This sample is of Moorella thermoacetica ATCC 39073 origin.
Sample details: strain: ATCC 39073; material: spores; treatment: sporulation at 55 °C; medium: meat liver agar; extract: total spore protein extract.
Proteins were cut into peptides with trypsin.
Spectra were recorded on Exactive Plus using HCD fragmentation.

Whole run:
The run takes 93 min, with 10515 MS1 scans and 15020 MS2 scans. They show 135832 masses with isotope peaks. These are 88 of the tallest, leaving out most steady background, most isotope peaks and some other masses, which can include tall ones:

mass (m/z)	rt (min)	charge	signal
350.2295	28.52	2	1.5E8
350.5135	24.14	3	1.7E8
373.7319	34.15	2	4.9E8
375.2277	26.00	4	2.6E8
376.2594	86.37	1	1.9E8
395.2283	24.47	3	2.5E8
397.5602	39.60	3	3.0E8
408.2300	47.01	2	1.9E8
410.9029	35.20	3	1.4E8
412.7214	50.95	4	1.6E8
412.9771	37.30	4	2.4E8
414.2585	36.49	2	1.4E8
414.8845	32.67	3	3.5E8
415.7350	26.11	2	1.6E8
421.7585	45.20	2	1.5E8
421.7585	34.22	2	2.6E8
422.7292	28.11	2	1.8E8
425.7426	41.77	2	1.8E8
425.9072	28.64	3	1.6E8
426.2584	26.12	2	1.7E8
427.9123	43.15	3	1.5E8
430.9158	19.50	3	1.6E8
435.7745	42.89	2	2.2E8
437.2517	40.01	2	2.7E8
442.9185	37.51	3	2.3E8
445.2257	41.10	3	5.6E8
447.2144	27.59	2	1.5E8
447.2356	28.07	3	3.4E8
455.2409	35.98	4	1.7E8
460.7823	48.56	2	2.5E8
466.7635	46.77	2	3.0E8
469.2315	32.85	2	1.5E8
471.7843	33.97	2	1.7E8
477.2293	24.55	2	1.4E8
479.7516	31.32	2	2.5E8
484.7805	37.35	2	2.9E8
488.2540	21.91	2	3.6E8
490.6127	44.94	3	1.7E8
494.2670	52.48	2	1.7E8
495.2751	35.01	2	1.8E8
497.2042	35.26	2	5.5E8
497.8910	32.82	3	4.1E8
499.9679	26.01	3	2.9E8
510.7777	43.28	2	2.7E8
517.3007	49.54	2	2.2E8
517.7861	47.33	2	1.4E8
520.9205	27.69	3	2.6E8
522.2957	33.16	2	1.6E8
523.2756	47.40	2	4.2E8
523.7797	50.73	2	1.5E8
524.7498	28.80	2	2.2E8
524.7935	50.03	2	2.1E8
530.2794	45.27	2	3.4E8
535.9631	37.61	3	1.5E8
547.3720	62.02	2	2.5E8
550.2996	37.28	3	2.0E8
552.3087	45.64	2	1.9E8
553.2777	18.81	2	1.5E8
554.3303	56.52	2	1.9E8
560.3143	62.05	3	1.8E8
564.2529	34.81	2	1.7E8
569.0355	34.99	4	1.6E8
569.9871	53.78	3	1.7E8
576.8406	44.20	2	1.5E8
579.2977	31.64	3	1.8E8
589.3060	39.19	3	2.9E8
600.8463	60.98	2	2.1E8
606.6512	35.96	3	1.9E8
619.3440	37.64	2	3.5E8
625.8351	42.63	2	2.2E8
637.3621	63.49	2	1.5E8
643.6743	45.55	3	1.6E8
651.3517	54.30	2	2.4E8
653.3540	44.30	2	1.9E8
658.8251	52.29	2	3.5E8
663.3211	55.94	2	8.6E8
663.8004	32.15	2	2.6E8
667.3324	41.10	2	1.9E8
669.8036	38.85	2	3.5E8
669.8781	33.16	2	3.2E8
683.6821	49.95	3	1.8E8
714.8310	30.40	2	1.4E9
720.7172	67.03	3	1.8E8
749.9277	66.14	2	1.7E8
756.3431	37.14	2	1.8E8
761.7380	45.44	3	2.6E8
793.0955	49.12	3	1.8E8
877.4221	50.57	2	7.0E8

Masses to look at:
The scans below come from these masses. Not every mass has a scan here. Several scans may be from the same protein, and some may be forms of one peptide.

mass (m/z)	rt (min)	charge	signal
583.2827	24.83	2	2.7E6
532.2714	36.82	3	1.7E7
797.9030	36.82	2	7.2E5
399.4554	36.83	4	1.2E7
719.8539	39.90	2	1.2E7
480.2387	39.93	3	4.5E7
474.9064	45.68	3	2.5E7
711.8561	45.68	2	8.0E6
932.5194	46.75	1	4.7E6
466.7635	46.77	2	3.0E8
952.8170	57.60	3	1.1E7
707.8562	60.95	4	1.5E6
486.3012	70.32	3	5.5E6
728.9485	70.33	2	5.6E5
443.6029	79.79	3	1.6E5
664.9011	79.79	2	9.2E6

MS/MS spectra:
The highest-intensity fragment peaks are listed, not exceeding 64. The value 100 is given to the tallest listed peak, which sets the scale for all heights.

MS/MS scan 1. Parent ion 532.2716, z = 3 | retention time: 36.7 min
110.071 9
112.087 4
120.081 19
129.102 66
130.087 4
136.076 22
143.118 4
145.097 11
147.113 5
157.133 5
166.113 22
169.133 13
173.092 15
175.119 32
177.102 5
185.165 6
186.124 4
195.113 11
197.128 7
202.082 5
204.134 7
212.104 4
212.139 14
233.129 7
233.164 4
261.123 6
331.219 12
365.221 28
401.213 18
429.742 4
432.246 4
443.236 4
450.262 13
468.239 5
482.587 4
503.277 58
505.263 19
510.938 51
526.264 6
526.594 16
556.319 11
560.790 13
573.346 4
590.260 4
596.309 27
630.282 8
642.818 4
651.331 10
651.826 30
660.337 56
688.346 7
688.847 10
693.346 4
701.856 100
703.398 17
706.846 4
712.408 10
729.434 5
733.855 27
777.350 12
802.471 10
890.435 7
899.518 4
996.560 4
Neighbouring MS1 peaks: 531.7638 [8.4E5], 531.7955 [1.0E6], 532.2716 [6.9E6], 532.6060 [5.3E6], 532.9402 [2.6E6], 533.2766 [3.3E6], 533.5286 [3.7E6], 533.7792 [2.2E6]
Likeliest peptide: KM[Oxidation]QADFEGVLERR
Reliability: 99%
Not ruled out: none
Source protein: Carbon monoxide dehydrogenase/acetyl-CoA synthase subunit alpha (P27988)
Ion assignments: y12-CH4SO 2+ at 701.856 | y8 2+ at 503.277 | y11 2+ at 660.337 | prec-CH4SO 3+ at 510.938 | y1 at 175.119 | y11-NH3 2+ at 651.826 | y6 2+ at 365.221 | y12 2+ at 733.855 | y10 2+ at 596.309 | y2 2+ at 166.113 | immonium F at 120.081 | prec-NH3 3+ at 526.594 | b2-CH4SO at 212.139 | y9 2+ at 560.790 | y2 at 331.219 | y4-NH3 at 556.319 | y6-NH3 at 712.408 | y11-H2O 2+ at 651.331 | prec-H2O 3+ at 526.264 | y6 at 729.434 | y7 2+ at 429.742 | immonium R-NH3 at 112.087 | b5 at 590.260 | y3-NH3 at 443.236 | y4 at 573.346

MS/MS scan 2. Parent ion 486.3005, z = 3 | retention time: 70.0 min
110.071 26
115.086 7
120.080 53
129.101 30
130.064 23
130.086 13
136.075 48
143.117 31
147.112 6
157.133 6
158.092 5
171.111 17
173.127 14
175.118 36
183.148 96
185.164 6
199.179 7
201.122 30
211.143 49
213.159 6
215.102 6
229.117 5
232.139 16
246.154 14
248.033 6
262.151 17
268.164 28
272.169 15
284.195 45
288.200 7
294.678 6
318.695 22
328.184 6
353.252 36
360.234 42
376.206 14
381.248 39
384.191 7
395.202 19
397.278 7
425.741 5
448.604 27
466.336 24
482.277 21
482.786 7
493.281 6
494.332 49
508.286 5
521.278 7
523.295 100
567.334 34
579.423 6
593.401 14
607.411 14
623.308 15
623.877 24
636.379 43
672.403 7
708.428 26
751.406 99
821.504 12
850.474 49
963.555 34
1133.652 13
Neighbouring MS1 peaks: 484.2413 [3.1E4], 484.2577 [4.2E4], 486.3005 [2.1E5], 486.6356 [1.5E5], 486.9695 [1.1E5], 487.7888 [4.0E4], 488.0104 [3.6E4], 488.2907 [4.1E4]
Likeliest peptide: LPLGILVDIYGRK
Reliability: 99%
Not ruled out: none
Source protein: Carbon monoxide dehydrogenase/acetyl-CoA synthase subunit alpha (P27988)
Ion assignments: y4 at 523.295 | y6 at 751.406 | a2 at 183.148 | y7 at 850.474 | b2 at 211.143 | b5 at 494.332 | immonium Y at 136.075 | int. LGI at 284.195 | y5 at 636.379 | y3 at 360.234 | b4 at 381.248 | a4 at 353.252 | y8 at 963.555 | y10 2+ at 567.334 | int. LG-CO at 143.117 | y1-H2O at 129.101 | int. DI-CO at 201.122 | int. PLG at 268.164 | y12 3+ at 448.604 | y11 2+ at 623.877 | a5 at 466.336 | y5 2+ at 318.695 | int. LG at 171.111 | y4 2+ at 262.151 | b6 at 607.411 | int. PLGILV at 593.401 | y6 2+ at 376.206 | y10 at 1133.652 | y1-NH3 at 130.086 | b8 at 821.504 | y12 2+ at 672.403 | int. LGIL at 397.278 | int. VD at 215.102 | y1 at 147.112 | a6 at 579.423 | int. LV-CO at 185.164 | int. LV at 213.159 | int. LVD at 328.184 | y7 2+ at 425.741 | int. DI at 229.117

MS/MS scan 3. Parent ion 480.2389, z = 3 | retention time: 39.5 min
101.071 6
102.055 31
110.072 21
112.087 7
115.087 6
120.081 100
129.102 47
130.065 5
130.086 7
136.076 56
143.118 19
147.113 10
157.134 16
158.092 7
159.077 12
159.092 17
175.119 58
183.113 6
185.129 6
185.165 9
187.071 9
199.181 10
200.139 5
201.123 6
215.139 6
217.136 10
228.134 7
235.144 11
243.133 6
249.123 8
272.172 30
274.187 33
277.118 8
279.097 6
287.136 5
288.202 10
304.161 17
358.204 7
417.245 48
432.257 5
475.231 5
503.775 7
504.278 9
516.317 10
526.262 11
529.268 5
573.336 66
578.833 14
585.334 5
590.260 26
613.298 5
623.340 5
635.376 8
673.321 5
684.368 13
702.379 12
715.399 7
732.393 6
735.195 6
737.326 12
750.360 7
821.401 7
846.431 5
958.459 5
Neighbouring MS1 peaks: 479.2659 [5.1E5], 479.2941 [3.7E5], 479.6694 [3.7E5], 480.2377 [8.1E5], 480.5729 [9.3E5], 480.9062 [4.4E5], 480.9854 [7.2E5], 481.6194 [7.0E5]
Compared with scan 1, the neutral mass is about 156.10 Da lighter. Shared peaks include that scan's b5 and y1. Moved by the same mass: scan 1's y4 to 417.245 (y3 here), y6 to 573.336 (y5 here).
Likeliest peptide: KM[Oxidation]QADFEGVLER
Reliability: 99%
Not ruled out: none
Source protein: Carbon monoxide dehydrogenase/acetyl-CoA synthase subunit alpha (P27988)
Ion assignments: immonium F at 120.081 | y5 at 573.336 | y1 at 175.119 | y3 at 417.245 | immonium E at 102.055 | b5 at 590.260 | y2 at 304.161 | y6-H2O at 684.368 | b6 at 737.326 | y6 at 702.379 | b5-CH4SO at 526.262 | y4 at 516.317 | immonium R-NH3 at 112.087 | y1-NH3 at 158.092 | immonium Q at 101.071 | b9-CH4SO at 958.459 | y2-NH3 at 287.136 | b4 at 475.231

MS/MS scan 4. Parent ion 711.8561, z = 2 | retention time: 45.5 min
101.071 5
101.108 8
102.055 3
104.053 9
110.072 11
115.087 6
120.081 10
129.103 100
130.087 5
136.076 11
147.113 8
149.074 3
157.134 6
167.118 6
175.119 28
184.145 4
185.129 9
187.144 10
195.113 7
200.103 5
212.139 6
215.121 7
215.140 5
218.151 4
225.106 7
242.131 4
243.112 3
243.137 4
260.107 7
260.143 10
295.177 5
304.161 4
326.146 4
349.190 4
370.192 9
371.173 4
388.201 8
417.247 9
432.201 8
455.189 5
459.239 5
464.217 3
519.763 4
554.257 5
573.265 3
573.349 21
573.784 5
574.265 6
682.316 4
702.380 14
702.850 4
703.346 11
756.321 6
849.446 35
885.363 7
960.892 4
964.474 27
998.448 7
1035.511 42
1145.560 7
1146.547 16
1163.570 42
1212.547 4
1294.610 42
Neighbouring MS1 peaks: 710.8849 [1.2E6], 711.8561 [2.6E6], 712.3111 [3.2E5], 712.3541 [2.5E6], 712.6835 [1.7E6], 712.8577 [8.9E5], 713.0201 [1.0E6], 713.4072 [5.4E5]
Against scan 3, this peptide measures about 16.00 Da lighter. The peaks in common include that scan's y1, y2, y3 and y6. Moved by the same mass: scan 3's b4 to 459.239, b5 to 574.265.
Likeliest peptide: KMQADFEGVLER
Reliability: 99%
Not ruled out: none
Source protein: Carbon monoxide dehydrogenase/acetyl-CoA synthase subunit alpha (P27988)
Ion assignments: y9 at 1035.511 | y10 at 1163.570 | y11 at 1294.610 | y7 at 849.446 | y1 at 175.119 | y8 at 964.474 | y10-NH3 at 1146.547 | y6 at 702.380 | prec-NH3 2+ at 703.346 | immonium F at 120.081 | b2 at 260.143 | immonium M at 104.053 | y3 at 417.247 | b3-H2O at 370.192 | a1 at 101.108 | b3 at 388.201 | int. MQ at 260.107 | y10-H2O at 1145.560 | b5 at 574.265 | immonium Q at 101.071 | int. QA at 200.103 | b4 at 459.239 | b3-NH3 at 371.173 | prec-H2O 2+ at 702.850 | b2-H2O at 242.131 | y2 at 304.161 | immonium E at 102.055
Likely interfering peptide: TSHEVQKIDVIEYEDMAK, 3+, precursor 712.35. Ions: y1 at 147.113 | y2 at 218.151 | b3 at 326.146 | y3 at 349.190 | b4 at 455.189 | y4 at 464.217 | b5 at 554.257 | b6 at 682.316 | y6 at 756.321 | y7 at 885.363 | y8 at 998.448 | y10 at 1212.547

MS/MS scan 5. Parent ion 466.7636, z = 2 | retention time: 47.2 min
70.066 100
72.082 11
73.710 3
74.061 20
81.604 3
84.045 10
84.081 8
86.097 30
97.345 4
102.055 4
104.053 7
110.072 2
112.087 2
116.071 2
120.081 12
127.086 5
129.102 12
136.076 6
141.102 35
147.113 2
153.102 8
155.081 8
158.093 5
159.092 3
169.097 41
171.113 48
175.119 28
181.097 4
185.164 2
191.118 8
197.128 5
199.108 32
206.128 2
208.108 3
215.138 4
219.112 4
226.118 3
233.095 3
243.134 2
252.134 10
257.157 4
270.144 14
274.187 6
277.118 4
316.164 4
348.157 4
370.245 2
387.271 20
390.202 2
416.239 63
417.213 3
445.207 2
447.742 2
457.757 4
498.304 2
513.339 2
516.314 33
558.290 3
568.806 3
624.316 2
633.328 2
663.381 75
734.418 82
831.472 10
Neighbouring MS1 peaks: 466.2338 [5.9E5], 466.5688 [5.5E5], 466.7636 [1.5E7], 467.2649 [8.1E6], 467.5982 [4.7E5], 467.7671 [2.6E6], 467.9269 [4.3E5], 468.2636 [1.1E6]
Likeliest peptide: TPAFELVR
Reliability: 99%
Not ruled out: none
Source protein: Carbon monoxide dehydrogenase/acetyl-CoA synthase subunit alpha (P27988)
Ion assignments: immonium P at 70.066 | y6 at 734.418 | y5 at 663.381 | y7 2+ at 416.239 | a2 at 171.113 | int. PA at 169.097 | int. PA-CO at 141.102 | y4 at 516.314 | b2 at 199.108 | immonium L/I at 86.097 | y1 at 175.119 | y3 at 387.271 | a1 at 74.061 | b3 at 270.144 | immonium F at 120.081 | immonium V at 72.082 | y7 at 831.472 | b3-H2O at 252.134 | immonium E-H2O at 84.045 | int. AF-CO at 191.118 | y2 at 274.187 | y1-NH3 at 158.093 | immonium E at 102.055 | int. AF at 219.112 | b2-H2O at 181.097 | prec-H2O 2+ at 457.757 | int. EL-CO at 215.138 | int. AFE at 348.157 | int. PAF at 316.164 | int. FE at 277.118 | b4 at 417.213 | int. PAFEL at 558.290 | int. PAFE at 445.207 | int. EL at 243.134 | y4-H2O at 498.304 | int. FEL at 390.202 | immonium R-NH3 at 112.087 | y3-NH3 at 370.245

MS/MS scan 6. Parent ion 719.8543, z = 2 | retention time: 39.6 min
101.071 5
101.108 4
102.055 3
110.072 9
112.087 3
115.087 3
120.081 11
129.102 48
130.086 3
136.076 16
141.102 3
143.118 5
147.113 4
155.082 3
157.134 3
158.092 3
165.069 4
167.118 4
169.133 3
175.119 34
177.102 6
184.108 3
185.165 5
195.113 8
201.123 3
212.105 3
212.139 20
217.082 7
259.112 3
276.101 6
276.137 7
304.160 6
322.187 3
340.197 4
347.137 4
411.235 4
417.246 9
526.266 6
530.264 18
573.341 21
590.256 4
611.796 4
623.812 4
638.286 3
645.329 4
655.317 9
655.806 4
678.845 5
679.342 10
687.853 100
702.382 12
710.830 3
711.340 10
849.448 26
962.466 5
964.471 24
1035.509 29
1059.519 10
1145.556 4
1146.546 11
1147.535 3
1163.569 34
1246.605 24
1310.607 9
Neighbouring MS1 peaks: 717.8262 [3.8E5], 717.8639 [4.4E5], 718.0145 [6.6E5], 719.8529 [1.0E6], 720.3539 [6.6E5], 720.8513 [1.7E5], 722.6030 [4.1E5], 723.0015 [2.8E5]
Same neutral mass as scan 3, at another charge and at about the same time. The peaks in common include that scan's b5, y1, y2, y3, y5 and y6.
Likeliest peptide: KM[Oxidation]QADFEGVLER
Reliability: 99%
Not ruled out: none
Source protein: Carbon monoxide dehydrogenase/acetyl-CoA synthase subunit alpha (P27988)
Ion assignments: prec-CH4SO 2+ at 687.853 | y1 at 175.119 | y10 at 1163.569 | y9 at 1035.509 | y7 at 849.448 | y11-CH4SO at 1246.605 | y8 at 964.471 | y5 at 573.341 | b2-CH4SO at 212.139 | y6 at 702.382 | y10-NH3 at 1146.546 | immonium F at 120.081 | prec-NH3 2+ at 711.340 | y3 at 417.246 | y11 at 1310.607 | b2 at 276.137 | y2 at 304.160 | immonium Q at 101.071 | b5 at 590.256 | int. M[Oxidation]QA at 347.137 | a1 at 101.108 | y11 2+ at 655.806 | y10-H2O at 1145.556 | b3-CH4SO at 340.197 | b4-CH4SO at 411.235 | immonium E at 102.055 | y1-NH3 at 158.092 | b2-NH3 at 259.112 | immonium R-NH3 at 112.087

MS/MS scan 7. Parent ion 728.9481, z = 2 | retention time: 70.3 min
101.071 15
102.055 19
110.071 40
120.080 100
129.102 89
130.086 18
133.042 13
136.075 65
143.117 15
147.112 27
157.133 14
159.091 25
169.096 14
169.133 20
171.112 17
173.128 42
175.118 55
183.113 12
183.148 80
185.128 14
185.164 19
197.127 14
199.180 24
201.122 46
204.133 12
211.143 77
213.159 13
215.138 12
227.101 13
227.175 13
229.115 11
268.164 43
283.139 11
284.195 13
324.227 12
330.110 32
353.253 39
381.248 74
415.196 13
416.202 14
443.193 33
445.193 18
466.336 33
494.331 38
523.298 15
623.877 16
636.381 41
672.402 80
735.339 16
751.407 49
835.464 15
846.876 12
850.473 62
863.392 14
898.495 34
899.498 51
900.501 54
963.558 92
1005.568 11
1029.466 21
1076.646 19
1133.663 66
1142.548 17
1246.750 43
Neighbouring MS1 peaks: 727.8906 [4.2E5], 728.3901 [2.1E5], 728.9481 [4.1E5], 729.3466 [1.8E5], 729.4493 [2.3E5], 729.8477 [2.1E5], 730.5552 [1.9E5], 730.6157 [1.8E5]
The same neutral mass as scan 2, at another charge and at about the same time. The peaks in common include that scan's y4, y5, y6, y7, y8, y10, y11 2+ and y12 2+.
Likeliest peptide: LPLGILVDIYGRK
Reliability: 99%
Not ruled out: none
Source protein: Carbon monoxide dehydrogenase/acetyl-CoA synthase subunit alpha (P27988)
Ion assignments: y8 at 963.558 | y1-H2O at 129.102 | a2 at 183.148 | y12 2+ at 672.402 | b2 at 211.143 | b4 at 381.248 | y10 at 1133.663 | immonium Y at 136.075 | y7 at 850.473 | y6 at 751.407 | int. DI-CO at 201.122 | int. PLG at 268.164 | y11 at 1246.750 | y5 at 636.381 | a4 at 353.253 | b5 at 494.331 | a5 at 466.336 | y1 at 147.112 | int. IL-CO at 199.180 | y9 at 1076.646 | int. LV-CO at 185.164 | y1-NH3 at 130.086 | int. LG at 171.112 | y11 2+ at 623.877 | int. LG-CO at 143.117 | y4 at 523.298 | int. LGI at 284.195 | int. LV at 213.159 | int. IL at 227.175 | b3 at 324.227 | int. DI at 229.115

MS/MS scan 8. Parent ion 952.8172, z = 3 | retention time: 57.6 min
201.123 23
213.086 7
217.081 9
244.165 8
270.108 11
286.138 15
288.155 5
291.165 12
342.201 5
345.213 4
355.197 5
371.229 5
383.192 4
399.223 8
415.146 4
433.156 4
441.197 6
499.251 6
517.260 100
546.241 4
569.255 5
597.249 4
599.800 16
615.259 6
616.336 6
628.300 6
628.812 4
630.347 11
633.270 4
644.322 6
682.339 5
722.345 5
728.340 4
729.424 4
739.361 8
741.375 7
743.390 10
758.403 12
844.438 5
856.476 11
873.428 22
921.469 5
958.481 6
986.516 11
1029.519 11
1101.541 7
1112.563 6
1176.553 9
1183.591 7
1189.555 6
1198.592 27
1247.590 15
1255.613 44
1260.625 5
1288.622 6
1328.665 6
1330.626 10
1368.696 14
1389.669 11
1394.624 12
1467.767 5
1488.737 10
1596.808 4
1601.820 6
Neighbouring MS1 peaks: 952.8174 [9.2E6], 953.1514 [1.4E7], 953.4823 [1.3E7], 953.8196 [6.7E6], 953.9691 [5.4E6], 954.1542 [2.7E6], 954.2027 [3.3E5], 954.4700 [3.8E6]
Likeliest peptide: TVSESEITDGKIEVIGPDIDQIPEGSK
Reliability: 99%
Not ruled out: none
Source protein: Carbon monoxide dehydrogenase/acetyl-CoA synthase subunit alpha (P27988)
Ion assignments: y5 at 517.260 | y12 at 1255.613 | y11 at 1198.592 | b2 at 201.123 | y8 at 873.428 | y11 2+ at 599.800 | y13 at 1368.696 | y3 at 291.165 | y7 at 758.403 | y9 at 986.516 | b13 at 1389.669 | y6 at 630.347 | int. GPD at 270.108 | b14 at 1488.737 | int. SE at 217.081 | int. PD at 213.086 | y10 at 1101.541 | y7-NH3 at 741.375 | b6-H2O at 615.259 | y25 2+ at 1328.665 | y5-H2O at 499.251 | b15 at 1601.820 | int. PDID at 441.197 | int. PDIDQ at 569.255 | int. IEV at 342.201 | int. PDIDQI at 682.339 | b3 at 288.155 | b12 at 1260.625 | int. KIE at 371.229 | y14 at 1467.767 | int. SESE at 433.156 | b7-H2O at 728.340 | int. IGPD at 383.192 | b6 at 633.270 | y15 at 1596.808
Likely interfering peptide: AVDLLM[Oxidation]AM[Oxidation]ANDLGVDTPK, 2+, precursor 953.47. Ions: y2 at 244.165 | b3 at 286.138 | y3 at 345.213 | b4 at 399.223 | y8 at 844.438 | y9 at 958.481 | y10 at 1029.519 | y11 at 1176.553 | y12 at 1247.590 | y13 at 1394.624

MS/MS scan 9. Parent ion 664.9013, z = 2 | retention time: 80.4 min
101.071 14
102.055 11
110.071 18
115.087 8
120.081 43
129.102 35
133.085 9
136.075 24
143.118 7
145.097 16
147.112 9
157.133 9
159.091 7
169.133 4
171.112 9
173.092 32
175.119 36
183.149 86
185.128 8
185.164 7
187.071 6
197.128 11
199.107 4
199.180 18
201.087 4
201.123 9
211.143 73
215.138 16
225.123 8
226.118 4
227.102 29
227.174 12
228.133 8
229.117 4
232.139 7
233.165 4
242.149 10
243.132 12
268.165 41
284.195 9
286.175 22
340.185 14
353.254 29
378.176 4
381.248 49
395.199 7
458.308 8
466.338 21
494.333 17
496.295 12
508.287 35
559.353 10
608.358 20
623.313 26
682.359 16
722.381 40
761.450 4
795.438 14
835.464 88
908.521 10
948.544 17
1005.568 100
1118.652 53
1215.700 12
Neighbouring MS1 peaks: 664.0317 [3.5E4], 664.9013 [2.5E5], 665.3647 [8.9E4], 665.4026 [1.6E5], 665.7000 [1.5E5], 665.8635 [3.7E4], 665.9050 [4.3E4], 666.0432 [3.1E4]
Compared with scan 2, the neutral mass is about 128.09 Da lighter. Recurring here: scan 2's b2, b4 and b5. Shifted by that mass: that scan's y3 to 232.139 (y2 here), y4 to 395.199 (y3 here), y5 to 508.287 (y4 here), y6 to 623.313 (y5 here), y7 to 722.381 (y6 here).
Likeliest peptide: LPLGILVDIYGR
Reliability: 99%
Not ruled out: none
Source protein: Carbon monoxide dehydrogenase/acetyl-CoA synthase subunit alpha (P27988)
Ion assignments: y9 at 1005.568 | y7 at 835.464 | a2 at 183.149 | b2 at 211.143 | y10 at 1118.652 | b4 at 381.248 | int. PLG at 268.165 | y6 at 722.381 | y1 at 175.119 | y4 at 508.287 | a4 at 353.254 | y5 at 623.313 | immonium Y at 136.075 | a5 at 466.338 | y11 2+ at 608.358 | int. IL-CO at 199.180 | y8 at 948.544 | b5 at 494.333 | int. IL at 227.174 | y11 at 1215.700 | int. DI-CO at 201.123 | int. LGI at 284.195 | int. LG at 171.112 | int. LG-CO at 143.118 | y2 at 232.139 | y3 at 395.199 | y3-NH3 at 378.176 | int. DI at 229.117

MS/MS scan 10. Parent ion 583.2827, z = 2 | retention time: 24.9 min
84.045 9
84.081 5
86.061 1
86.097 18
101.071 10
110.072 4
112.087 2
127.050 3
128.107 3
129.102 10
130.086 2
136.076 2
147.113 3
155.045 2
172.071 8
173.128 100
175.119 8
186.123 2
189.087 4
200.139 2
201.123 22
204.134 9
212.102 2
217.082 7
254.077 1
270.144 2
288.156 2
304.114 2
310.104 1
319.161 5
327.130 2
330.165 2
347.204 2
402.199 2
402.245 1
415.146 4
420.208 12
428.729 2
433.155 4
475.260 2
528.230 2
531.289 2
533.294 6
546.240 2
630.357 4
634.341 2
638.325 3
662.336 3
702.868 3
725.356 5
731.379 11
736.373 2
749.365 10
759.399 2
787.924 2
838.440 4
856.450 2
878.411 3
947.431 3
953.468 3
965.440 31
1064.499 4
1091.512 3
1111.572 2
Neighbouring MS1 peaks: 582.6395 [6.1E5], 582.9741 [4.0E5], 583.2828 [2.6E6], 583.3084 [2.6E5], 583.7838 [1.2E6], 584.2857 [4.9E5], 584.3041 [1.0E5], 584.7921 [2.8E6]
Likeliest peptide: TVSESEITDGK
Reliability: 99%
Not ruled out: none
Source protein: Carbon monoxide dehydrogenase/acetyl-CoA synthase subunit alpha (P27988)
Ion assignments: a2 at 173.128 | y9 at 965.440 | b2 at 201.123 | immonium L/I at 86.097 | y4 at 420.208 | y7 at 749.365 | y1-H2O at 129.102 | immonium E-H2O at 84.045 | y2 at 204.134 | int. SE at 217.082 | y5 at 533.294 | y3 at 319.161 | immonium K-NH3 at 84.081 | int. SESE at 433.155 | int. SE-CO at 189.087 | y8 at 878.411 | y9-H2O at 947.431 | y1 at 147.113 | y6 at 662.336 | int. SEI at 330.165 | b3 at 288.156 | y1-NH3 at 130.086 | int. SES at 304.114 | y4-H2O at 402.199 | y2-H2O at 186.123 | b3-H2O at 270.144

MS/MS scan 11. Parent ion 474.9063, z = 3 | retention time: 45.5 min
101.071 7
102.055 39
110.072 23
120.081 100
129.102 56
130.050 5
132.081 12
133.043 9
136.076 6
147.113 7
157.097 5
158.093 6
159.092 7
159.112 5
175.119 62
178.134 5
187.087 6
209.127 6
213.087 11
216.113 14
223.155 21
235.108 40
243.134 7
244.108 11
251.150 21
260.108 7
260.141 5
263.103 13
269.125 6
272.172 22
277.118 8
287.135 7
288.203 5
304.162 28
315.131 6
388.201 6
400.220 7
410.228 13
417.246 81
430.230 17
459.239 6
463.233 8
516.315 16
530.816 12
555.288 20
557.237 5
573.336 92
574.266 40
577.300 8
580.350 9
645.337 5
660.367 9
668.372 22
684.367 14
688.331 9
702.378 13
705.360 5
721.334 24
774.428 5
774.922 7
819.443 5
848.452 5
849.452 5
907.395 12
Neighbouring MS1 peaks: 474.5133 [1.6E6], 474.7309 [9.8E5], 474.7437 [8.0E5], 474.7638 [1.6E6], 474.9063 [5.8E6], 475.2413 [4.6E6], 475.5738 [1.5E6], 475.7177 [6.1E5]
Same neutral mass as scan 4, at another charge and at about the same time. The peaks in common include that scan's b3, b4, b5, y1, y2, y3, y6 and y7.
Likeliest peptide: KMQADFEGVLER
Reliability: 99%
Not ruled out: none
Source protein: Carbon monoxide dehydrogenase/acetyl-CoA synthase subunit alpha (P27988)
Ion assignments: immonium F at 120.081 | y5 at 573.336 | y3 at 417.246 | y1 at 175.119 | int. GV-CO at 129.102 | int. DF-CO at 235.108 | b5 at 574.266 | immonium E at 102.055 | y2 at 304.162 | b6 at 721.334 | y4 at 516.315 | y6-H2O at 684.367 | int. DF at 263.103 | y6 at 702.378 | b8 at 907.395 | int. FE at 277.118 | int. MQ at 260.108 | y2-NH3 at 287.135 | immonium Q at 101.071 | y3-NH3 at 400.220 | int. LE at 243.134 | b4 at 459.239 | b3 at 388.201 | y3 2+ at 209.127 | int. QAD at 315.131 | y1-NH3 at 158.093 | y7 at 849.452 | b5-NH3 at 557.237 | b2 at 260.141 | int. GV at 157.097

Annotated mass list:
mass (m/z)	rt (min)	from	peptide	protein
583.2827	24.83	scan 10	TVSESEITDGK	Carbon monoxide dehydrogenase/acetyl-CoA synthase subunit alpha (P27988)
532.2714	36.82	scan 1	KM[Oxidation]QADFEGVLERR	Carbon monoxide dehydrogenase/acetyl-CoA synthase subunit alpha (P27988)
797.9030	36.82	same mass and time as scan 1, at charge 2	KM[Oxidation]QADFEGVLERR	Carbon monoxide dehydrogenase/acetyl-CoA synthase subunit alpha (P27988)
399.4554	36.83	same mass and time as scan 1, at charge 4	KM[Oxidation]QADFEGVLERR	Carbon monoxide dehydrogenase/acetyl-CoA synthase subunit alpha (P27988)
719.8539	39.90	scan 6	KM[Oxidation]QADFEGVLER	Carbon monoxide dehydrogenase/acetyl-CoA synthase subunit alpha (P27988)
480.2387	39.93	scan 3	KM[Oxidation]QADFEGVLER	Carbon monoxide dehydrogenase/acetyl-CoA synthase subunit alpha (P27988)
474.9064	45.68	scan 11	KMQADFEGVLER	Carbon monoxide dehydrogenase/acetyl-CoA synthase subunit alpha (P27988)
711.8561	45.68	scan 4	KMQADFEGVLER	Carbon monoxide dehydrogenase/acetyl-CoA synthase subunit alpha (P27988)
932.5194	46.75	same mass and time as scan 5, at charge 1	TPAFELVR	Carbon monoxide dehydrogenase/acetyl-CoA synthase subunit alpha (P27988)
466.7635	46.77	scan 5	TPAFELVR	Carbon monoxide dehydrogenase/acetyl-CoA synthase subunit alpha (P27988)
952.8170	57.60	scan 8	TVSESEITDGKIEVIGPDIDQIPEGSK	Carbon monoxide dehydrogenase/acetyl-CoA synthase subunit alpha (P27988)
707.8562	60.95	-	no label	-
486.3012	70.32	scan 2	LPLGILVDIYGRK	Carbon monoxide dehydrogenase/acetyl-CoA synthase subunit alpha (P27988)
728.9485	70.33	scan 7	LPLGILVDIYGRK	Carbon monoxide dehydrogenase/acetyl-CoA synthase subunit alpha (P27988)
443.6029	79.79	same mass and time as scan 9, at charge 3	LPLGILVDIYGR	Carbon monoxide dehydrogenase/acetyl-CoA synthase subunit alpha (P27988)
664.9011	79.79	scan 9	LPLGILVDIYGR	Carbon monoxide dehydrogenase/acetyl-CoA synthase subunit alpha (P27988)

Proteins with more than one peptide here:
- Scans 1, 2, 3, 4, 5, 6, 7, 8, 9, 10 and 11: 7 peptides of Carbon monoxide dehydrogenase/acetyl-CoA synthase subunit alpha (P27988). These scans cover residues 347-406 of its 729 residues.